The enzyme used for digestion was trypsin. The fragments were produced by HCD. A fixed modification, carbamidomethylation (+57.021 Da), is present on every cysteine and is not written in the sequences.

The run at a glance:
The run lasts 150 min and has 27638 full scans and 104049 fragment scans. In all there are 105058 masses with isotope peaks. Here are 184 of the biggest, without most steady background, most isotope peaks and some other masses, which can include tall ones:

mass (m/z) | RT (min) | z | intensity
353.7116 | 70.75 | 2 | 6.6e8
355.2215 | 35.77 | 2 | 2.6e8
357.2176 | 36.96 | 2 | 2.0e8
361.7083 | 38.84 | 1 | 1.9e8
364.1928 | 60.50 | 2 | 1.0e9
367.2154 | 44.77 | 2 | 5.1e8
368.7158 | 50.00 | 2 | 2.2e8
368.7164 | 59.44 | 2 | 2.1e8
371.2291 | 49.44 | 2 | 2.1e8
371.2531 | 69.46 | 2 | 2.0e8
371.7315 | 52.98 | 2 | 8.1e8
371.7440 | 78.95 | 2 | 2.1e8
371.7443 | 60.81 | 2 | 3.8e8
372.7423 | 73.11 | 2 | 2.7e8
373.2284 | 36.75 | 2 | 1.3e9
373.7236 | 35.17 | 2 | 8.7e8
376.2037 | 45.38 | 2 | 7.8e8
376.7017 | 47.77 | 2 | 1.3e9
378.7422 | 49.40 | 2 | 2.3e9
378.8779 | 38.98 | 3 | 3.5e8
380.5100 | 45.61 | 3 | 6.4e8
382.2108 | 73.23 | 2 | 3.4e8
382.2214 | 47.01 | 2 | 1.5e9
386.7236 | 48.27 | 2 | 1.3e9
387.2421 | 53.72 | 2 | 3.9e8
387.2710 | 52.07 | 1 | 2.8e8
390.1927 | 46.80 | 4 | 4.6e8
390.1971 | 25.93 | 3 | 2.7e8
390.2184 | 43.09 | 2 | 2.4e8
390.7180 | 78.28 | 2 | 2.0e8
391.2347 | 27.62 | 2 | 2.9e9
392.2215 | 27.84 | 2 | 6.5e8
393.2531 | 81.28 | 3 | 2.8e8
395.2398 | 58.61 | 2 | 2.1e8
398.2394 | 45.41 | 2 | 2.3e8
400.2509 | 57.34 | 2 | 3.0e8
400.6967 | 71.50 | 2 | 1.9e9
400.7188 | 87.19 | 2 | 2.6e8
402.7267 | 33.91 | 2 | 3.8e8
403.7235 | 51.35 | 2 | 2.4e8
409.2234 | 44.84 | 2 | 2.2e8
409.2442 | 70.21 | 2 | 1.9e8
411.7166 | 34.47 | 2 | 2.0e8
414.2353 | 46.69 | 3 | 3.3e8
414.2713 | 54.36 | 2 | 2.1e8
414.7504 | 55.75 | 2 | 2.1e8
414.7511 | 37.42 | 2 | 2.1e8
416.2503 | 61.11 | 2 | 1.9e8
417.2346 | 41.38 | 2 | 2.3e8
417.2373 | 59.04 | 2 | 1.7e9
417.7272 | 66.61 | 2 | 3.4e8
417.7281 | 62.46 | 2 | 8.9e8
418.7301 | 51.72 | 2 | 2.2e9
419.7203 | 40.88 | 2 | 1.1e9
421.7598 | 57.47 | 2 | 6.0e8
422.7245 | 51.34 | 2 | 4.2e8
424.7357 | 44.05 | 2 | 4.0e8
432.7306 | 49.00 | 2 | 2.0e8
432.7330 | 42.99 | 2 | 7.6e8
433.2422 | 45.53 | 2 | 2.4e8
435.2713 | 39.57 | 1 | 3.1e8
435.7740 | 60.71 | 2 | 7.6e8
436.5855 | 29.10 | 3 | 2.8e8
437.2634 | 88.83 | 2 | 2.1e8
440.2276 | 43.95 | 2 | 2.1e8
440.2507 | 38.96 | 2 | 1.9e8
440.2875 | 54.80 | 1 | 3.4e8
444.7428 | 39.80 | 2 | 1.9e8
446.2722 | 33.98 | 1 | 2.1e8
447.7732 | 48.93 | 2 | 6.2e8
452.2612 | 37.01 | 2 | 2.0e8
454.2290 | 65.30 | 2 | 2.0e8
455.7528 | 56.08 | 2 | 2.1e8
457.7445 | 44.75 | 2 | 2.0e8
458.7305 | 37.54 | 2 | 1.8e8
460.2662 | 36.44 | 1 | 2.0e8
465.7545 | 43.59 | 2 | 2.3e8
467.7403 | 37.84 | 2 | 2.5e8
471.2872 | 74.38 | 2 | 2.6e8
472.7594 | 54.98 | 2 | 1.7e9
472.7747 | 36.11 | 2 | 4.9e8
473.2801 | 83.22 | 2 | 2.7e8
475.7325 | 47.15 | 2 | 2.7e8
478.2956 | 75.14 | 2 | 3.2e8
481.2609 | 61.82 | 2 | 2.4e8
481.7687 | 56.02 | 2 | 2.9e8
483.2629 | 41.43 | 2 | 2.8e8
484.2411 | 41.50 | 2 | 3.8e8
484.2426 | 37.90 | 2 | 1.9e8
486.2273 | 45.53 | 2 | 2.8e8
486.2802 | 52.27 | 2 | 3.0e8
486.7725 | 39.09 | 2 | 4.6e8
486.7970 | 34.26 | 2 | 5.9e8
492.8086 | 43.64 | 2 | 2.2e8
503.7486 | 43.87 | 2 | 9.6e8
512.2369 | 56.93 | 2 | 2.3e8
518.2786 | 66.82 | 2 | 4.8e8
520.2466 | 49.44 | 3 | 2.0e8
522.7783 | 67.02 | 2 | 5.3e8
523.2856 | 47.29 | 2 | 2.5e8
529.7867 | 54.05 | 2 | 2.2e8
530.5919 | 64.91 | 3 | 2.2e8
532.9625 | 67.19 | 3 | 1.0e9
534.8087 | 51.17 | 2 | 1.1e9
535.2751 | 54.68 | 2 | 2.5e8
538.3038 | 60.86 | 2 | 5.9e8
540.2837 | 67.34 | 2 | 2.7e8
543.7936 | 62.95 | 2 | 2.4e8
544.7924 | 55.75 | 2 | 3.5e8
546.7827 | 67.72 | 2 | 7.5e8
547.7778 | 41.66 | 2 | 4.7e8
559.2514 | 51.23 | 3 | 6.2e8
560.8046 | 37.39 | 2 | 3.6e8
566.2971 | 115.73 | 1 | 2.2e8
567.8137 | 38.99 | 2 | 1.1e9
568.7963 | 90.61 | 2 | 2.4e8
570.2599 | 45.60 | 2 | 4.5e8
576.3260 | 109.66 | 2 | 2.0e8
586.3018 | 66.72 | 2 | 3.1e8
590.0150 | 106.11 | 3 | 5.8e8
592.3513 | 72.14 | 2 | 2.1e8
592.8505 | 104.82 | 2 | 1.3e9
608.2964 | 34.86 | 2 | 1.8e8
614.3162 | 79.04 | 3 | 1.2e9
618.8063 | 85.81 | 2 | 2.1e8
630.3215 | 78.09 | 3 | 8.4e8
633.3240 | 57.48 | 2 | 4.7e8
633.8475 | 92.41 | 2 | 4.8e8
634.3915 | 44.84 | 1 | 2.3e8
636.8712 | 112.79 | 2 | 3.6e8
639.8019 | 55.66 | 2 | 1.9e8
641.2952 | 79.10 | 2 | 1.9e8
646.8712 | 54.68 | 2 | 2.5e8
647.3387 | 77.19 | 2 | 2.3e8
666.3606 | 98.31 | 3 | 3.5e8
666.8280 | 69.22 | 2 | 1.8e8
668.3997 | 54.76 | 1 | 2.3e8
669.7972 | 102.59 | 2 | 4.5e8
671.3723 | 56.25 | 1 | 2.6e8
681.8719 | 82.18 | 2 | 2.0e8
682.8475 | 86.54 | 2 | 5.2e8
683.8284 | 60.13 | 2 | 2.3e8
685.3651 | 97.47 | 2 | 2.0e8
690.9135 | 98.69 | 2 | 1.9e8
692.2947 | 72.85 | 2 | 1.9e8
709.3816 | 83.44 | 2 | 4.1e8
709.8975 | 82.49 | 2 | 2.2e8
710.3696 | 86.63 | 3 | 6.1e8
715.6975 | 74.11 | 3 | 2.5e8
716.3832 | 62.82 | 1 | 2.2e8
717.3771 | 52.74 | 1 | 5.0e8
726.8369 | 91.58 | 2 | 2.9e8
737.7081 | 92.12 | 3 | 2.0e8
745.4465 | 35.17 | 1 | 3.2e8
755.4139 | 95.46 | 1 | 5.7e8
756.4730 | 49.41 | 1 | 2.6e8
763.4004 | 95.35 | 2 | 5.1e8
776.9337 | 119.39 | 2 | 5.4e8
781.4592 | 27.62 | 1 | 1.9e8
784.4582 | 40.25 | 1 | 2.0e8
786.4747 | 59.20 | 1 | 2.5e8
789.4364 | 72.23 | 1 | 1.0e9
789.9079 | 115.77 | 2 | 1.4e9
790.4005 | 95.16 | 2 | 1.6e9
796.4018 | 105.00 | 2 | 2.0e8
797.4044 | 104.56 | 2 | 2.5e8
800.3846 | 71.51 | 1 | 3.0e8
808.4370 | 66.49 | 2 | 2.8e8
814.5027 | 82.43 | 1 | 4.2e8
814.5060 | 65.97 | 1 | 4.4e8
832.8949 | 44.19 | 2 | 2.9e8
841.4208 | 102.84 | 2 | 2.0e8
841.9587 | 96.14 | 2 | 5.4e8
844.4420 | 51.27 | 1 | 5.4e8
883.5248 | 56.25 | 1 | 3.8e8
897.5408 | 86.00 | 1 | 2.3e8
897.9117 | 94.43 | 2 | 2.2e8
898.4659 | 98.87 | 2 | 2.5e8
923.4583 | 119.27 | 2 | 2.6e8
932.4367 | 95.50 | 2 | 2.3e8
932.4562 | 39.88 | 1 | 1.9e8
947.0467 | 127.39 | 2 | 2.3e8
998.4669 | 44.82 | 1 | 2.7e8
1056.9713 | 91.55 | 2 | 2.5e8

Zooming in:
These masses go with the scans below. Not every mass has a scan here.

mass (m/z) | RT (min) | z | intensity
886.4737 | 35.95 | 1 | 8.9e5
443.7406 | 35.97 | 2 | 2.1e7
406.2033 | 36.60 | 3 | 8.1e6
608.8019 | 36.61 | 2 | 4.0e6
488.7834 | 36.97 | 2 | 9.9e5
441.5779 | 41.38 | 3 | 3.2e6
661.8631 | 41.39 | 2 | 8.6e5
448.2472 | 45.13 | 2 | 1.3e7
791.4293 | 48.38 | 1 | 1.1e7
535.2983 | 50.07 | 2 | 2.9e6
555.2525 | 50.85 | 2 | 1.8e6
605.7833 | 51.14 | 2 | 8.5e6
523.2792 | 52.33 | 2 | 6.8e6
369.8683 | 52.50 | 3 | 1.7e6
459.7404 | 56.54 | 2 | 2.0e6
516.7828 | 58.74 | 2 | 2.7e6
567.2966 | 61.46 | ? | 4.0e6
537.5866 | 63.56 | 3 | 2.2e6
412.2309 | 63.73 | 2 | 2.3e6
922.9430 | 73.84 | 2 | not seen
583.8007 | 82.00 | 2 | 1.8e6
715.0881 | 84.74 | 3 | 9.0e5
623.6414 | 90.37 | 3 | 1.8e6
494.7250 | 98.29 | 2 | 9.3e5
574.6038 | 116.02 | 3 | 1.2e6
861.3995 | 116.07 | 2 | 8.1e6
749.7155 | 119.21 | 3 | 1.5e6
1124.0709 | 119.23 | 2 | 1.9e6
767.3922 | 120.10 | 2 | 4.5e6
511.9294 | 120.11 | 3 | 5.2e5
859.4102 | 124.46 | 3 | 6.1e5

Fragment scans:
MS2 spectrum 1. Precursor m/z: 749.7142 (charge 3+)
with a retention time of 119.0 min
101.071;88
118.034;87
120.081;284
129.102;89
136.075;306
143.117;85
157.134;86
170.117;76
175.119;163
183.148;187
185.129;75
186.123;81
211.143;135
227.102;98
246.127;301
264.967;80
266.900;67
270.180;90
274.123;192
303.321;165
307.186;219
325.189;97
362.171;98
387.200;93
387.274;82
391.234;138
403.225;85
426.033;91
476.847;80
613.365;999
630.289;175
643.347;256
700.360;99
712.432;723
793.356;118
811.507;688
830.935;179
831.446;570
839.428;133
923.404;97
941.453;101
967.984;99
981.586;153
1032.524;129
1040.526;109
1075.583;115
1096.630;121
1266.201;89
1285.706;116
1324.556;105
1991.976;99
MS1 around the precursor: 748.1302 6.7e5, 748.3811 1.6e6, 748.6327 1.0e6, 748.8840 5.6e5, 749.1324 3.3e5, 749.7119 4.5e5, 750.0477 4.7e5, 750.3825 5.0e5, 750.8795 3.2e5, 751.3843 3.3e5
Proposed peptide: CILENYQTEDGLVVPEVLR [99%]
Explained peaks: 613.365 [y5], 712.432 [y6], 811.507 [y7], 136.075 [Y immonium], 246.127 [a2], 307.186 [y5++], 274.123 [b2], 630.289 [b5], 175.119 [y1], 1096.630 [y10], 793.356 [b6], 227.102 [PE internal], 387.200 [b3], 270.180 [GLV internal], 101.071 [Q immonium], 387.274 [y3]

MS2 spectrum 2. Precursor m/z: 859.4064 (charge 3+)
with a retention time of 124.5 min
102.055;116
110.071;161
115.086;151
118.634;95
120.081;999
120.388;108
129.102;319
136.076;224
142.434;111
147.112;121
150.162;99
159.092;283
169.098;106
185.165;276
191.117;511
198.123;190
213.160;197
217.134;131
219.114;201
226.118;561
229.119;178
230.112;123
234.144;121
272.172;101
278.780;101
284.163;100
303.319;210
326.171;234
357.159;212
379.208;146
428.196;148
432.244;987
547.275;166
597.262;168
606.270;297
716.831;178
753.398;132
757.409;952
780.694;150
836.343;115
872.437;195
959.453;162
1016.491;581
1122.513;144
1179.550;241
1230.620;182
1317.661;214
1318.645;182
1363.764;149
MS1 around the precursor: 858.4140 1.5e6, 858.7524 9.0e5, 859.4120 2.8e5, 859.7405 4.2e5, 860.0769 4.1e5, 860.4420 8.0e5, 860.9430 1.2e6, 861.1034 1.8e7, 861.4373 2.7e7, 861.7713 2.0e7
Proposed peptide: AFPQMVFDHWSTLGSDPLDPTSK [99%]
Explained peaks: 120.081 [F immonium], 432.244 [y4], 757.409 [y7], 1016.491 [y10], 226.118 [PQ internal], 191.117 [a2], 129.102 [y1-H2O], 159.092 [y3-H2O++], 1179.550 [y21++], 326.171 [DPL internal], 1317.661 [y13], 357.159 [PQM internal], 219.114 [b2], 872.437 [y8], 198.123 [PQ-CO internal], 1230.620 [y12], 229.119 [LD internal], 547.275 [y5], 959.453 [y9], 110.071 [H immonium], 379.208 [y7++], 1122.513 [y20-NH3++], 234.144 [y2], 147.112 [y1]

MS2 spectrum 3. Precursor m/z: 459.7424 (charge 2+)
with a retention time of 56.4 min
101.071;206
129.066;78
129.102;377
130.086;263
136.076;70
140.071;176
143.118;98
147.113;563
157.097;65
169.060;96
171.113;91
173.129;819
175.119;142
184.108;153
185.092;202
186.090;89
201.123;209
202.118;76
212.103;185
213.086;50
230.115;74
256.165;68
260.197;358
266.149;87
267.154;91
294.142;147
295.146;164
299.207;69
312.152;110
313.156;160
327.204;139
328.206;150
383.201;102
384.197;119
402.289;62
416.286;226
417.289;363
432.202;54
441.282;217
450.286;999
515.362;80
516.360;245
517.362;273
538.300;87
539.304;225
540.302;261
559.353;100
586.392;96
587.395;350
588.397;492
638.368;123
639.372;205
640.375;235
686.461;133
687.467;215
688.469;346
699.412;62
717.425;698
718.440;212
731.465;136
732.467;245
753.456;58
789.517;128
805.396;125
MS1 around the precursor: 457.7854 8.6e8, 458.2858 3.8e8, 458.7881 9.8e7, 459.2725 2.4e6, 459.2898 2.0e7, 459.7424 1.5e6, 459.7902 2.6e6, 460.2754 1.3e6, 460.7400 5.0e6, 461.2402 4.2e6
Proposed peptide: LSDEDVLK [65%] or none of these [35%]
Explained peaks: 173.129 [a2], 147.113 [y1], 129.102 [y1-H2O], 260.197 [y2], 130.086 [y1-NH3], 201.123 [b2], 805.396 [y7]

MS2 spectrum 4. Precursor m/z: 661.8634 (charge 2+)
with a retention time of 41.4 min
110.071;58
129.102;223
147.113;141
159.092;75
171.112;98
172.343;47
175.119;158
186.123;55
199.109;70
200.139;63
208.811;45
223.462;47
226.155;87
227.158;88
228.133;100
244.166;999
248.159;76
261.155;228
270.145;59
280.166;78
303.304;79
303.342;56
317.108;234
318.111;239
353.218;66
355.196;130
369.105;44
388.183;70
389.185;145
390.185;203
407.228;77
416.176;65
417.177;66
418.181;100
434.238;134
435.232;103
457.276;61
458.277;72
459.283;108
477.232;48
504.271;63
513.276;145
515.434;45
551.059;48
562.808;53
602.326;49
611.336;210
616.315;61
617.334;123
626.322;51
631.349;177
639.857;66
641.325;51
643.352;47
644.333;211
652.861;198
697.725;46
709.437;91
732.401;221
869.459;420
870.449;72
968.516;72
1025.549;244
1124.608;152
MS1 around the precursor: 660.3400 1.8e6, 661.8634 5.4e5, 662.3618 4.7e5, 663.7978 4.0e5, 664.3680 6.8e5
Proposed peptide: TPVGVHTGSALQR [99%]
Explained peaks: 869.459 [y8], 1025.549 [y10], 732.401 [y7], 611.336 [y12++], 652.861 [parent-H2O++], 631.349 [y6], 175.119 [y1], 1124.608 [y11], 513.276 [y10++], 355.196 [b4], 435.232 [y8++], 171.112 [a2], 280.166 [b3-H2O], 968.516 [y9], 199.109 [b2], 353.218 [PVGV internal], 504.271 [y10-H2O++], 110.071 [H immonium], 562.808 [y11++], 602.326 [y12-H2O++]

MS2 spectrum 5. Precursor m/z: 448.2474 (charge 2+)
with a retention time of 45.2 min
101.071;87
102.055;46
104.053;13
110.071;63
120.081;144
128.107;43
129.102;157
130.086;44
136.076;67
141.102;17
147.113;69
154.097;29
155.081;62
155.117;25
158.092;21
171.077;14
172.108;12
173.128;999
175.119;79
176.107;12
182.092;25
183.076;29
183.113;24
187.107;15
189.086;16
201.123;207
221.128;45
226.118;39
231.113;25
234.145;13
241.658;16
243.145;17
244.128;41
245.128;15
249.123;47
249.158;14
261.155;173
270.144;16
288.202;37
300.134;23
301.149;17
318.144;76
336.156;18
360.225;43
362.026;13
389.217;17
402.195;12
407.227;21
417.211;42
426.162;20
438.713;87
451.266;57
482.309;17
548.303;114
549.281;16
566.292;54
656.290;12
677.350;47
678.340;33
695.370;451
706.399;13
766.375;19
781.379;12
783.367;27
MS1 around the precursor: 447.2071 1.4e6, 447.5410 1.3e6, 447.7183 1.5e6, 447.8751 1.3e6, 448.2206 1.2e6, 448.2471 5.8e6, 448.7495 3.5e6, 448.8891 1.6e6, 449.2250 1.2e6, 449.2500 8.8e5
Proposed peptide: ISFLSNSK [70%] or LSVFTSNK [20%]
Another sequence also explains some of the peaks.
Explained peaks for the first candidate: 173.128 [a2], 695.370 [y6], 201.123 [b2], 129.102 [y1-H2O], 120.081 [F immonium], 548.303 [b5], 147.113 [y1], 130.086 [y1-NH3], 417.211 [y4-H2O], 678.340 [y6-NH3], 183.113 [b2-H2O], 234.145 [y2], 402.195 [LSNS internal]

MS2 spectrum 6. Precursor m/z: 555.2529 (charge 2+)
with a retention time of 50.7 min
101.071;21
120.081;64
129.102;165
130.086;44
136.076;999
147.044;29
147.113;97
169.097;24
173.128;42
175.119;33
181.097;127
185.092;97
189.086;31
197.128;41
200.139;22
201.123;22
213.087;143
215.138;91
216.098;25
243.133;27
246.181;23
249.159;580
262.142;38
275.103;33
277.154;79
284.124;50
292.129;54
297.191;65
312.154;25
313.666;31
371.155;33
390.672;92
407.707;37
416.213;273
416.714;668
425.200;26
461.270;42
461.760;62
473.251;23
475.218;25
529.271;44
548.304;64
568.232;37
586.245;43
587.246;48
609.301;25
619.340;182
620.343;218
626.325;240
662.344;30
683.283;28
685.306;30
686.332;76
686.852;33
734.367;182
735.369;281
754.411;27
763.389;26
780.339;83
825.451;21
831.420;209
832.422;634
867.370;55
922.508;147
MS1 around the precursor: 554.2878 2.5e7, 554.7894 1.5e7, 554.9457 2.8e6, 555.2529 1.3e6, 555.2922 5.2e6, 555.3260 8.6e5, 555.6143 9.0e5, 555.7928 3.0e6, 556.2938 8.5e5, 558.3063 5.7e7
Proposed peptide: ELSPEEYDK [99%]
Explained peaks: 136.076 [Y immonium], 129.102 [y1-H2O], 147.113 [y1], 390.672 [y6++], 215.138 [a2], 780.339 [y6], 867.370 [y7], 130.086 [y1-NH3], 262.142 [y2], 685.306 [b6], 683.283 [y5], 243.133 [b2], 425.200 [y3], 312.154 [b3-H2O]

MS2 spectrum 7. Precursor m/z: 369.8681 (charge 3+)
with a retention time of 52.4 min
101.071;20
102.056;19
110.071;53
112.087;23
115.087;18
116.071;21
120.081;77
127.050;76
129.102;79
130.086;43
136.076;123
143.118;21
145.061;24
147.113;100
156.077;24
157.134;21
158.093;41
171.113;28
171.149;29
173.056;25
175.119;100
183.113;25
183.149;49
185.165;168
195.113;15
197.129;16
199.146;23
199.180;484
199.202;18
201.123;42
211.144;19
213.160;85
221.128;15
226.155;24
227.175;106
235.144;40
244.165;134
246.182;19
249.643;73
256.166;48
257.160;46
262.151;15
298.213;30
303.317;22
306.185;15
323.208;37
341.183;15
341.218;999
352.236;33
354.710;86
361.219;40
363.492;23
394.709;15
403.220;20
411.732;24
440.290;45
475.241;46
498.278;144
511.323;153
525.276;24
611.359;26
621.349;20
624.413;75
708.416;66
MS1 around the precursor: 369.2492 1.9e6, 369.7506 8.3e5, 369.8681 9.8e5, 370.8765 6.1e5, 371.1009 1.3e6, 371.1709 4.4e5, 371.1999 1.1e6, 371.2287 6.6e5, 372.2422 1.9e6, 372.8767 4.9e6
Proposed peptide: GDLNPIHVSR [99%]
Explained peaks: 498.278 [y4], 175.119 [y1], 354.710 [y6++], 249.643 [y4++], 708.416 [y6], 110.071 [H immonium], 158.093 [y1-NH3], 361.219 [y3], 611.359 [y5], 173.056 [b2], 411.732 [y7++], 145.061 [a2], 112.087 [R-NH3 immonium], 403.220 [y7-NH3++], 262.151 [y2], 306.185 [y5++]

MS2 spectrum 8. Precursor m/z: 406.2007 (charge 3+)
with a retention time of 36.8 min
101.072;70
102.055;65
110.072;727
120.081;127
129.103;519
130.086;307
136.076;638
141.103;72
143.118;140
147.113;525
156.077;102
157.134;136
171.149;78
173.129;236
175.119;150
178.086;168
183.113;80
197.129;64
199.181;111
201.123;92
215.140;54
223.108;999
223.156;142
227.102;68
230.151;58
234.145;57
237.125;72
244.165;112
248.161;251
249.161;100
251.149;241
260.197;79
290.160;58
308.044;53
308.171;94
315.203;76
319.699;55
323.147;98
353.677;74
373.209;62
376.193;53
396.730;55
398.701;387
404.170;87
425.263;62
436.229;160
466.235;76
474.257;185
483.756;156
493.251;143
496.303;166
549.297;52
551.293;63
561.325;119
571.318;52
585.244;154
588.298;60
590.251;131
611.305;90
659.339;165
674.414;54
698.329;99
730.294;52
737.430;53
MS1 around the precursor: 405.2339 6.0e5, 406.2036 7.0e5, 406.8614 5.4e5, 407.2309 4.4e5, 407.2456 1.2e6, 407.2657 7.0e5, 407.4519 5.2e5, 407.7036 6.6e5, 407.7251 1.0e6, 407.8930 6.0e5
Proposed peptide: SYGLHANPETK [90%]
Explained peaks: 223.108 [a2], 110.072 [H immonium], 136.076 [Y immonium], 147.113 [y1], 129.103 [y1-H2O], 398.701 [y7++], 130.086 [y1-NH3], 248.161 [y2], 251.149 [LH internal], 474.257 [y4], 659.339 [y6], 436.229 [LHAN internal], 483.756 [y9++], 223.156 [LH-CO internal], 323.147 [HAN internal], 308.171 [GLH internal], 227.102 [PE internal], 102.055 [E immonium], 588.298 [y5], 230.151 [y2-H2O]

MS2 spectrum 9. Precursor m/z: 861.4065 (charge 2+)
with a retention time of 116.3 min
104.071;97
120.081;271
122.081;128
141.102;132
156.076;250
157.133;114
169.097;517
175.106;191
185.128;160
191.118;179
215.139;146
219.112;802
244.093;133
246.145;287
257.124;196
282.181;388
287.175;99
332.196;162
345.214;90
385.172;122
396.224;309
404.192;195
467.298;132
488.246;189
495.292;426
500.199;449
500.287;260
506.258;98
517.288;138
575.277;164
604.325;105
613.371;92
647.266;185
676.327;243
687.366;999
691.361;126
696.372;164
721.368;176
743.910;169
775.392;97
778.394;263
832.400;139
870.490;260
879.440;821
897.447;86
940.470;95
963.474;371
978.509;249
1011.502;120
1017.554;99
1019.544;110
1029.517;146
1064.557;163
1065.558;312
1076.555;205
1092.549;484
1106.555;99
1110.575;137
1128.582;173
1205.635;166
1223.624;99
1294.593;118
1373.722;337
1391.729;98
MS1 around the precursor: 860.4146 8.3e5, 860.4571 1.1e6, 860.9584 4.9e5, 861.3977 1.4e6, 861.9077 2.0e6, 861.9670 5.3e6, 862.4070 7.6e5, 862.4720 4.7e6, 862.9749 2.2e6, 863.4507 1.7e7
Proposed peptide: LADQCDGLQGFLFTH [90%]
Explained peaks: 120.081 [F immonium], 156.076 [y1], 257.124 [y2], 404.192 [y3], 721.368 [y6], 185.128 [b2], 832.400 [y7-NH3], 1294.593 [y11], 157.133 [a2]

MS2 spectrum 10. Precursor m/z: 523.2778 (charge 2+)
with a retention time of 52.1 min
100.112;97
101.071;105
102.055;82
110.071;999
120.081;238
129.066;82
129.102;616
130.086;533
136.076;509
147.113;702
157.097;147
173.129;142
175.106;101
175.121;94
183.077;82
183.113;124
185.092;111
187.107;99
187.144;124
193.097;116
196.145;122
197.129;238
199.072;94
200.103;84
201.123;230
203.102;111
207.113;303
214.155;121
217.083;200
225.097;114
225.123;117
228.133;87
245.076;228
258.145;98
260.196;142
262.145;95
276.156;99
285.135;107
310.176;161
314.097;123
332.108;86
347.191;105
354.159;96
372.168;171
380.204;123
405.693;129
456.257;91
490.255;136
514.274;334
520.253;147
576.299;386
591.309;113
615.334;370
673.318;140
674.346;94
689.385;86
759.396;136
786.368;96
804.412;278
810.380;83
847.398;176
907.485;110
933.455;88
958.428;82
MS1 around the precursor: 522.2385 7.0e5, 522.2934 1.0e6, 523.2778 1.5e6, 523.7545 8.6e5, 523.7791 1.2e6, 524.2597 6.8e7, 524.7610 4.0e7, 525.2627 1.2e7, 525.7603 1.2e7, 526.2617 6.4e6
Proposed peptide: KANELDDLK [85%] or QANNINMLK [5%]
Another sequence also explains some of the peaks.
Explained peaks for the first candidate: 147.113 [y1], 129.102 [y1-H2O], 130.086 [y1-NH3], 514.274 [parent-H2O++], 260.196 [y2], 490.255 [y4], 183.113 [b2-NH3], 786.368 [b7], 102.055 [E immonium]

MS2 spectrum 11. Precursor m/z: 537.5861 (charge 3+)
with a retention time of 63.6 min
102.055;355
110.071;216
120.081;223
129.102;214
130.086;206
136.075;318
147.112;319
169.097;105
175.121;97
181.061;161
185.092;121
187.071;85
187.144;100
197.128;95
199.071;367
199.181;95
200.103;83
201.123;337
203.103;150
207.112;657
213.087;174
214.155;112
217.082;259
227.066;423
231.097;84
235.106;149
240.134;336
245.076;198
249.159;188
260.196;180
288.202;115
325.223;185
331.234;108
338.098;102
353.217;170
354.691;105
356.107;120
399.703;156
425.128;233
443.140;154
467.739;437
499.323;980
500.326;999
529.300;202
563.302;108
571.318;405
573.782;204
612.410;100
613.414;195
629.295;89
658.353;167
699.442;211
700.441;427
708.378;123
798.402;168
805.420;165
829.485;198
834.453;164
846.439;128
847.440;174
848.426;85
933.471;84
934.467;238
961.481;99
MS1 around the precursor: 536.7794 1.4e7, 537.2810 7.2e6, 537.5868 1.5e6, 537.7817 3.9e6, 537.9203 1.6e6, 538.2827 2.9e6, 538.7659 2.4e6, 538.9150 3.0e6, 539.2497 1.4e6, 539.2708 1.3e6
Proposed peptide: SFTEPDPEHPGELR [99%]
Explained peaks: 207.112 [a2], 467.739 [y8++], 571.318 [y5], 102.055 [E immonium], 934.467 [y8], 120.081 [F immonium], 110.071 [H immonium], 573.782 [y10++], 235.106 [b2], 708.378 [y6], 288.202 [y2], 354.691 [y6++], 175.121 [y1], 629.295 [y11-H2O++]

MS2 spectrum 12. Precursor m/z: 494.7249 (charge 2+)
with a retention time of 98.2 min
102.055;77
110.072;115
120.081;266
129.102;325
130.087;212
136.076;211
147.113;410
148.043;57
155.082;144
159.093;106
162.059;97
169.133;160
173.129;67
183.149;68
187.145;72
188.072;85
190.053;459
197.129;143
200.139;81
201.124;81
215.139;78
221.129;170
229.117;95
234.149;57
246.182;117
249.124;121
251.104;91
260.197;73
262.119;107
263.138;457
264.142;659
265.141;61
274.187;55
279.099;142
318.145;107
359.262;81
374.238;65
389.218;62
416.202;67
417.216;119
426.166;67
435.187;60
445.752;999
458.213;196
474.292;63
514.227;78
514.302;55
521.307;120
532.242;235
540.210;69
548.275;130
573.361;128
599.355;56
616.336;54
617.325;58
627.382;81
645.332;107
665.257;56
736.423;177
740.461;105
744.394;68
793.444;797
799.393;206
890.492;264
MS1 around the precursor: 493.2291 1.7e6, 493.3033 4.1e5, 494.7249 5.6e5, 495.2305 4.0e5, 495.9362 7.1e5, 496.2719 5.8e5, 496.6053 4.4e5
Proposed peptide: [Acetyl]-M[Oxidation]DYFNIK [99%]
Explained peaks: 190.053 [b1], 147.113 [y1], 129.102 [y1-H2O], 120.081 [F immonium], 130.087 [y1-NH3], 136.076 [Y immonium], 799.393 [y6], 521.307 [y4], 162.059 [a1], 260.197 [y2], 540.210 [DYFN internal], 426.166 [DYF internal], 374.238 [y3], 665.257 [b5-CH4SO]

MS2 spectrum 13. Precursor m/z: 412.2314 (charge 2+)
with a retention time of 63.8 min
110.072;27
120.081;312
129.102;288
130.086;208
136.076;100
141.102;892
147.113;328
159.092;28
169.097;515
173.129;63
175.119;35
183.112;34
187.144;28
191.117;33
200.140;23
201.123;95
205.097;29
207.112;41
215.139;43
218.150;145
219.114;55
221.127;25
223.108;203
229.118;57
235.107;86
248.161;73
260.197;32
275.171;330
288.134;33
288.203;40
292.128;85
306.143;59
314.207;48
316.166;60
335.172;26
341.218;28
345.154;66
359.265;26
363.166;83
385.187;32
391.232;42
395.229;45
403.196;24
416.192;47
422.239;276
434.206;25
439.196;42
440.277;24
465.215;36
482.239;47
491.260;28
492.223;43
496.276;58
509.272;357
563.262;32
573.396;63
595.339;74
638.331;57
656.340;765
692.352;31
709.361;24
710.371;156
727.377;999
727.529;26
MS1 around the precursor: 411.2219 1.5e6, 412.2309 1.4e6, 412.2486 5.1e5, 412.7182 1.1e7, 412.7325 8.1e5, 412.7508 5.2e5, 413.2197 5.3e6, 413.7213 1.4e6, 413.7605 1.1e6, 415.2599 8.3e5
Proposed peptide: IDVTFTK [99%]
Explained peaks: 147.113 [y1], 120.081 [F immonium], 129.102 [y1-H2O], 130.086 [y1-NH3], 710.371 [y6], 201.123 [a2], 595.339 [y5], 248.161 [y2], 496.276 [y4], 229.118 [b2], 395.229 [y3]

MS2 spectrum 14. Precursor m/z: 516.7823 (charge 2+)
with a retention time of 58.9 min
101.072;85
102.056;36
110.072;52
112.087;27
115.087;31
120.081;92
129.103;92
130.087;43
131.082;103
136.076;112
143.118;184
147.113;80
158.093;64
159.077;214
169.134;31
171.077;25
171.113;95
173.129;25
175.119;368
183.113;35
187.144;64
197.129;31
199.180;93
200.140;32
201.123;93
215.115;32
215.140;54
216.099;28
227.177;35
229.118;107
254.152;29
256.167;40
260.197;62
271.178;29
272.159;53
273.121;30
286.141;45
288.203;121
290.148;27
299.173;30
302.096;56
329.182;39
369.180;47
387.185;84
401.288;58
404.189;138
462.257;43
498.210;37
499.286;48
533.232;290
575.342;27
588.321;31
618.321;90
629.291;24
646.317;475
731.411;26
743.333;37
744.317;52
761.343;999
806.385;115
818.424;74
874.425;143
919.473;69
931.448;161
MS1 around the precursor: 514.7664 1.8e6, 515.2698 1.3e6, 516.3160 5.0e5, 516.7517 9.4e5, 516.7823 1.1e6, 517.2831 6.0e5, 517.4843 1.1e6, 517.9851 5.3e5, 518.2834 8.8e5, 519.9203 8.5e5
Proposed peptide: LTNEISDLK [90%]
Explained peaks: 129.103 [y1-H2O], 147.113 [y1], 818.424 [y7], 919.473 [y8], 187.144 [a2], 260.197 [y2], 215.140 [b2], 130.087 [y1-NH3], 462.257 [y4], 329.182 [b3], 102.056 [E immonium], 197.129 [b2-H2O], 575.342 [y5]

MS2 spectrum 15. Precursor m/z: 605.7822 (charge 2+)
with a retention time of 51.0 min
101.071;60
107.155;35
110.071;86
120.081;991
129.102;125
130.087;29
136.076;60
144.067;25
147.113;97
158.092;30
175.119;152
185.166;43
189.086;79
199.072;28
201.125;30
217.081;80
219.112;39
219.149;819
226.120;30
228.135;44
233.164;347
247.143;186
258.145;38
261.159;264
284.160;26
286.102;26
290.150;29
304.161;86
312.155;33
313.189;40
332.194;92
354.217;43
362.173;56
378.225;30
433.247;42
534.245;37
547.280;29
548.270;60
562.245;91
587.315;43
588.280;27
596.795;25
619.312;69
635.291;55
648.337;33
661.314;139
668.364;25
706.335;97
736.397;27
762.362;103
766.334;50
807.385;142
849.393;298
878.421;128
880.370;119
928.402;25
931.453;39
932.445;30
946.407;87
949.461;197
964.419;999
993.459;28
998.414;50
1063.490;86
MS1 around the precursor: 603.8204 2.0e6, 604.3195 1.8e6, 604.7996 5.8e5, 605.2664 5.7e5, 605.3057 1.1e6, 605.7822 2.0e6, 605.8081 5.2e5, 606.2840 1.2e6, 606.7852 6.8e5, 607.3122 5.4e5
Proposed peptide: FVDSTVEEER [99%]
Explained peaks: 964.419 [y8], 120.081 [F immonium], 219.149 [a2], 849.393 [y7], 247.143 [b2], 175.119 [y1], 661.314 [y5], 762.362 [y6], 562.245 [y4], 946.407 [y8-H2O], 1063.490 [y9], 304.161 [y2], 189.086 [ST internal], 362.173 [b3], 158.092 [y1-NH3], 201.125 [TV internal]

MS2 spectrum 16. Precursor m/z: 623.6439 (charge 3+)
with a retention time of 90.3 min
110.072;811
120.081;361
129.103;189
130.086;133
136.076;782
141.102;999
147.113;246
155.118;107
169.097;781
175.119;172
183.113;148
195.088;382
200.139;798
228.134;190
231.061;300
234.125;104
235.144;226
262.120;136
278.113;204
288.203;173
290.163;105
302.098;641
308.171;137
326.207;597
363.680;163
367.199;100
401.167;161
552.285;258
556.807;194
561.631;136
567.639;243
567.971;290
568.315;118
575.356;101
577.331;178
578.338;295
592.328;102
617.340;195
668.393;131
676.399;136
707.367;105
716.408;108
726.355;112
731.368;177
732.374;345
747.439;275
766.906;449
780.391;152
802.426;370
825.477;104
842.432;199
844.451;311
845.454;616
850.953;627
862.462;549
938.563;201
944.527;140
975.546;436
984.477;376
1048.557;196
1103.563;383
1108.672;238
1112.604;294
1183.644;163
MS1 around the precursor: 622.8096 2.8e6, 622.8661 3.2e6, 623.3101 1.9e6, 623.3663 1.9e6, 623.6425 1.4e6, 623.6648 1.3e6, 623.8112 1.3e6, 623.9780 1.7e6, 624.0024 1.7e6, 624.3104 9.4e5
Proposed peptide: NLYNFNPGNFHYIQK [60%] or none of these [40%]
Explained peaks: 110.072 [H immonium], 200.139 [a2], 136.076 [Y immonium], 1103.563 [y9], 120.081 [F immonium], 552.285 [y9++], 147.113 [y1], 228.134 [b2], 129.103 [y1-H2O], 130.086 [y1-NH3]
Probably co-isolated: DDAVIDVNDLR/2 at m/z 622.81, with 175.119 [y1], 231.061 [b2], 288.203 [y2], 302.098 [b3], 401.167 [b4], 731.368 [y6], 844.451 [y7]

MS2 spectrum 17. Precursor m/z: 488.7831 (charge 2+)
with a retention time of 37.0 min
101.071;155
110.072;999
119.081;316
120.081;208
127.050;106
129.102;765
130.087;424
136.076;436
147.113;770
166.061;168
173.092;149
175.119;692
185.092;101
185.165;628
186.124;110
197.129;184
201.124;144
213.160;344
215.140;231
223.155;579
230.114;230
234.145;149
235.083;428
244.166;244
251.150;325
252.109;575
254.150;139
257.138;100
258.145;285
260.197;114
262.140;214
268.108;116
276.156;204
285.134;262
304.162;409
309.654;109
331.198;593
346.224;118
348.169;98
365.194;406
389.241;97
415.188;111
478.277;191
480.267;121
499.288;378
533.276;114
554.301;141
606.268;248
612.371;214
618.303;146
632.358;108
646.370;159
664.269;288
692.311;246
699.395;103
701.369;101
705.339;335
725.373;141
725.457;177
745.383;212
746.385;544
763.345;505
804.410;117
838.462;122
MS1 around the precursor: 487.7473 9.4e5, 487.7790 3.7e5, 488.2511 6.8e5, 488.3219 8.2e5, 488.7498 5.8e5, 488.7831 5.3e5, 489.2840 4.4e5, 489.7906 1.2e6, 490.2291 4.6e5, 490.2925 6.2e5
Proposed peptide: NHILPAPSK [99%]
Explained peaks: 110.072 [H immonium], 147.113 [y1], 129.102 [y1-H2O], 331.198 [y3], 252.109 [b2], 235.083 [b2-NH3], 130.087 [y1-NH3], 365.194 [b3], 499.288 [y5], 612.371 [y6], 478.277 [b4], 725.457 [y7], 646.370 [b6], 234.145 [y2], 480.267 [parent-NH3++], 348.169 [b3-NH3]

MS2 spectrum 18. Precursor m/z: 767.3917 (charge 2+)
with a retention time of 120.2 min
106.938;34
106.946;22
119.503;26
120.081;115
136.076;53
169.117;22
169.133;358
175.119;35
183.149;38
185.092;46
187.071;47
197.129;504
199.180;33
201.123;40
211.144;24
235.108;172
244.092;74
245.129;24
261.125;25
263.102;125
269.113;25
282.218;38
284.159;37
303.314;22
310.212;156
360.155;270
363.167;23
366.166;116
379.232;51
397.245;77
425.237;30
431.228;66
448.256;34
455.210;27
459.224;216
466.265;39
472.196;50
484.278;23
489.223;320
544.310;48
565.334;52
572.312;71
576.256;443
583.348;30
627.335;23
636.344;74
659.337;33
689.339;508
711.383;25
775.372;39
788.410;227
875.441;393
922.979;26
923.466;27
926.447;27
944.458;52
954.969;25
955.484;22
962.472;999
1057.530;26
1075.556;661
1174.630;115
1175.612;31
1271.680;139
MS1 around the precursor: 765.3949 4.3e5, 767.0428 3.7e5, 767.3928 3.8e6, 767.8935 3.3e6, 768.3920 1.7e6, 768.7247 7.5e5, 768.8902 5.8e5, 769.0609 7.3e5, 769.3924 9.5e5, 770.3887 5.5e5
Proposed peptide: DFPVISSVLSPCGR [99%]
Explained peaks: 962.472 [y9], 1075.556 [y10], 689.339 [y6], 197.129 [PV internal], 576.256 [y5], 875.441 [y8], 169.133 [PV-CO internal], 489.223 [y4], 360.155 [b3], 788.410 [y7], 459.224 [b4], 235.108 [a2], 310.212 [PVI internal], 1271.680 [y12], 263.102 [b2], 1174.630 [y11], 120.081 [F immonium], 397.245 [PVIS internal], 636.344 [y12++], 572.312 [b5], 431.228 [a4], 944.458 [y9-H2O], 472.196 [y4-NH3], 544.310 [a5], 185.092 [SP internal], 201.123 [IS internal], 175.119 [y1], 659.337 [b6], 583.348 [PVISSV internal], 245.129 [FP internal], 484.278 [PVISS internal], 627.335 [y12-H2O++]

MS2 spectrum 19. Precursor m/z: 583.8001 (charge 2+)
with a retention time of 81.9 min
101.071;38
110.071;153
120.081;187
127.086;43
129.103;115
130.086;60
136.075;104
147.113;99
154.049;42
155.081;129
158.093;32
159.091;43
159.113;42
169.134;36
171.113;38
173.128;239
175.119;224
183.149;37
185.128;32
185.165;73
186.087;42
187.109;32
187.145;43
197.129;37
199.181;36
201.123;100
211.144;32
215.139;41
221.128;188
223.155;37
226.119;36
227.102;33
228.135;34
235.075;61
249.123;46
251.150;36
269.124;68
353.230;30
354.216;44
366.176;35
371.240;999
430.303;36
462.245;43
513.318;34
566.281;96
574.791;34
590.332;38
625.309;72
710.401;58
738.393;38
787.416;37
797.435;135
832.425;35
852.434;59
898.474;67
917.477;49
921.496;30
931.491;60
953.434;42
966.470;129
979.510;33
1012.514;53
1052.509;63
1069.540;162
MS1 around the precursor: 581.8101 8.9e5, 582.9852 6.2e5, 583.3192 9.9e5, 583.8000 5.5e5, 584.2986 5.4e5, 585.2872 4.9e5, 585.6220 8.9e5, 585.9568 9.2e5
Proposed peptide: SINNLYTWR [95%]
Explained peaks: 173.128 [a2], 175.119 [y1], 966.470 [y7], 136.075 [Y immonium], 201.123 [b2], 625.309 [y4], 852.434 [y6], 462.245 [y3], 159.091 [W immonium], 738.393 [y5], 574.791 [parent-H2O++], 158.093 [y1-NH3]
Probably co-isolated: PGNTSFFQIR/2 at m/z 583.80, with 155.081 [b2], 269.124 [b3], 710.401 [y5], 797.435 [y6], 898.474 [y7], 1012.514 [y8], 1069.540 [y9]

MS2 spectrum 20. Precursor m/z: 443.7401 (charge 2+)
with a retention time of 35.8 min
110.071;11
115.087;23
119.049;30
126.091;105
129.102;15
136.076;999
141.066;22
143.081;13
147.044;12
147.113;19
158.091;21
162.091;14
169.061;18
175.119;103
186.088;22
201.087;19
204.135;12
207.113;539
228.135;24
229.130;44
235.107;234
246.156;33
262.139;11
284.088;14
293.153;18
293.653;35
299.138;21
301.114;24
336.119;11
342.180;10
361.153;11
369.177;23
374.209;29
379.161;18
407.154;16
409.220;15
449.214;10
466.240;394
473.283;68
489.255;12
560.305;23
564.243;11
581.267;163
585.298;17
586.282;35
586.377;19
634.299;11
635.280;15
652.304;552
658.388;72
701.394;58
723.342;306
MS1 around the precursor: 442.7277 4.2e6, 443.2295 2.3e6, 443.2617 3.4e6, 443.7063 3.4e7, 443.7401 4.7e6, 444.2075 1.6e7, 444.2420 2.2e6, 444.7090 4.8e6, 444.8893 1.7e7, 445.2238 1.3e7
Proposed peptide: ANDLVQAR [90%]
Explained peaks: 175.119 [y1], 473.283 [y4], 701.394 [y6], 229.130 [y2-NH3], 246.156 [y2], 301.114 [b3], 186.088 [b2], 158.091 [a2], 169.061 [b2-NH3], 284.088 [b3-NH3]

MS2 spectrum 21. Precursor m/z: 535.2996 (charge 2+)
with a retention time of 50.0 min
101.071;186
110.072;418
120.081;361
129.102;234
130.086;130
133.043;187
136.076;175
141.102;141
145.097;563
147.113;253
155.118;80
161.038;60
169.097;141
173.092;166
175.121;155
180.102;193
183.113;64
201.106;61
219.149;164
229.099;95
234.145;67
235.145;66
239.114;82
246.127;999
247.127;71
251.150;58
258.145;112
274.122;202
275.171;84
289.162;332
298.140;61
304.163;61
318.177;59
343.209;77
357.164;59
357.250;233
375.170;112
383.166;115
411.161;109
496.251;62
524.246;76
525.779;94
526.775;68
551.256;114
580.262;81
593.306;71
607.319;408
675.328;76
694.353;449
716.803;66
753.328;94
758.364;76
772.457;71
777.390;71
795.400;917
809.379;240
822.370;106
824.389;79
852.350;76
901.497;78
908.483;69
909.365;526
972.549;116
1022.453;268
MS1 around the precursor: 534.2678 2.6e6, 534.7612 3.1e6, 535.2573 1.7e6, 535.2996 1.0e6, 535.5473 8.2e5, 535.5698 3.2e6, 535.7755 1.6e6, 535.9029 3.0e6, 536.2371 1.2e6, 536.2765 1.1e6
Proposed peptide: PAESQSIPIK [85%] or none of these [15%]
Explained peaks: 147.113 [y1], 129.102 [y1-H2O], 357.250 [y3], 101.071 [Q immonium], 141.102 [a2], 169.097 [b2], 130.086 [y1-NH3], 901.497 [y8], 772.457 [y7], 298.140 [b3]

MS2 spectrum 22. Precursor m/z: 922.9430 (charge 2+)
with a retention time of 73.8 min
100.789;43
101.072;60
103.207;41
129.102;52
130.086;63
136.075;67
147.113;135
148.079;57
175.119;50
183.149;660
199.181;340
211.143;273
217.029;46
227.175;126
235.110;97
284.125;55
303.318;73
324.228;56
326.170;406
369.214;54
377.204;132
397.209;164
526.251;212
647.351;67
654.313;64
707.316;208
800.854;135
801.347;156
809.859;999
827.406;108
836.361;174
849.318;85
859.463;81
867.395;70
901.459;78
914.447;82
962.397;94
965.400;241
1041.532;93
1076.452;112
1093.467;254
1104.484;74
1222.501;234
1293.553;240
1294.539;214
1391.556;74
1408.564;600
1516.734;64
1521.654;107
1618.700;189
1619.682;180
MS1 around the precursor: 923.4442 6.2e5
Proposed peptide: LLPIDAEQEESNETEK [99%]
Explained peaks: 809.859 [y14++], 183.149 [LP-CO internal], 1408.564 [y12], 326.170 [PID internal], 199.181 [a2], 211.143 [LP internal], 1093.467 [y9], 965.400 [y8], 1293.553 [y11], 1222.501 [y10], 526.251 [PIDAE internal], 707.316 [y6], 1618.700 [y14], 836.361 [y7], 397.209 [PIDA internal], 801.347 [y14-NH3++], 147.113 [y1], 800.854 [y14-H2O++], 377.204 [y3], 227.175 [b2], 1076.452 [y9-NH3], 1521.654 [y13], 1391.556 [y12-NH3], 654.313 [PIDAEQ internal], 130.086 [y1-NH3], 101.072 [Q immonium], 324.228 [b3], 129.102 [y1-H2O]

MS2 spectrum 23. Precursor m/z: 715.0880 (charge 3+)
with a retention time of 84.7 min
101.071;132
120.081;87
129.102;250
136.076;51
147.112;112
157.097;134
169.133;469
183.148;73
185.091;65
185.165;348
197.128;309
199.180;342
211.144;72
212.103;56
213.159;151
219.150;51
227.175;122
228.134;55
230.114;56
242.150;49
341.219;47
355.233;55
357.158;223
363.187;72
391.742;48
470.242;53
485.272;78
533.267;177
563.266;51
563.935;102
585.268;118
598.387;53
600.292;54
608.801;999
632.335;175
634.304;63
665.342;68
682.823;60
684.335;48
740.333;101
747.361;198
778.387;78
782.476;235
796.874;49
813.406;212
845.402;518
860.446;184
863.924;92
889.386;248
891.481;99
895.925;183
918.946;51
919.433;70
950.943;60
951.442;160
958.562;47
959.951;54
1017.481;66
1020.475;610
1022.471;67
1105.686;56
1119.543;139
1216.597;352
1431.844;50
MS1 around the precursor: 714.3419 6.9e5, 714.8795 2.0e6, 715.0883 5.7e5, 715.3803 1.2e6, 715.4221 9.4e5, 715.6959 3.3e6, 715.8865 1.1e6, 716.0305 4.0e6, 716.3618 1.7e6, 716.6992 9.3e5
Proposed peptide: GVAPTASKPQTPILPSPALAVK [90%]
Explained peaks: 129.102 [a2], 782.476 [y8], 157.097 [b2], 101.071 [Q immonium], 147.112 [y1], 1105.686 [y11], 228.134 [b3], 598.387 [y6], 1431.844 [y14], 391.742 [y8++], 958.562 [y19++]

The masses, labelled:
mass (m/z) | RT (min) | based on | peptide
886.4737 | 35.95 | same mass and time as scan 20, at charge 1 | ANDLVQAR
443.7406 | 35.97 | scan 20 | ANDLVQAR
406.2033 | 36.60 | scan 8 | SYGLHANPETK
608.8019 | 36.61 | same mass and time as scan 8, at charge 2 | SYGLHANPETK
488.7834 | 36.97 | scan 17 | NHILPAPSK
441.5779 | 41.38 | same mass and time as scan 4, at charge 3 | TPVGVHTGSALQR
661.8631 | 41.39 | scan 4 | TPVGVHTGSALQR
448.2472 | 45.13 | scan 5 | ISFLSNSK (uncertain)
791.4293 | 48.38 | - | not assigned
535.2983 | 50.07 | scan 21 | PAESQSIPIK
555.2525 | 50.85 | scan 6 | ELSPEEYDK
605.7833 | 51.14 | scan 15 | FVDSTVEEER
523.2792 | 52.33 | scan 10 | KANELDDLK
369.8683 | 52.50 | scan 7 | GDLNPIHVSR
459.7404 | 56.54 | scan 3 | LSDEDVLK (uncertain)
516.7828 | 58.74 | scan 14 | LTNEISDLK
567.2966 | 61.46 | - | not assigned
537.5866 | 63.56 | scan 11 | SFTEPDPEHPGELR
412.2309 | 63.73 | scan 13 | IDVTFTK
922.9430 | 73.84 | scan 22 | LLPIDAEQEESNETEK
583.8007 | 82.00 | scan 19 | SINNLYTWR
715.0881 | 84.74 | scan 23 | GVAPTASKPQTPILPSPALAVK
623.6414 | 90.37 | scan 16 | NLYNFNPGNFHYIQK (uncertain)
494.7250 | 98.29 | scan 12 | [Acetyl]-M[Oxidation]DYFNIK
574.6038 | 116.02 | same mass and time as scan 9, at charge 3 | LADQCDGLQGFLFTH
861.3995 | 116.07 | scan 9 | LADQCDGLQGFLFTH
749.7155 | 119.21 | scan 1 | CILENYQTEDGLVVPEVLR
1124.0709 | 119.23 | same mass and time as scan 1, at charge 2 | CILENYQTEDGLVVPEVLR
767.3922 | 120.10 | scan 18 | DFPVISSVLSPCGR
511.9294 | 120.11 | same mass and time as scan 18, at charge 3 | DFPVISSVLSPCGR
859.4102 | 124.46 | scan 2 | AFPQMVFDHWSTLGSDPLDPTSK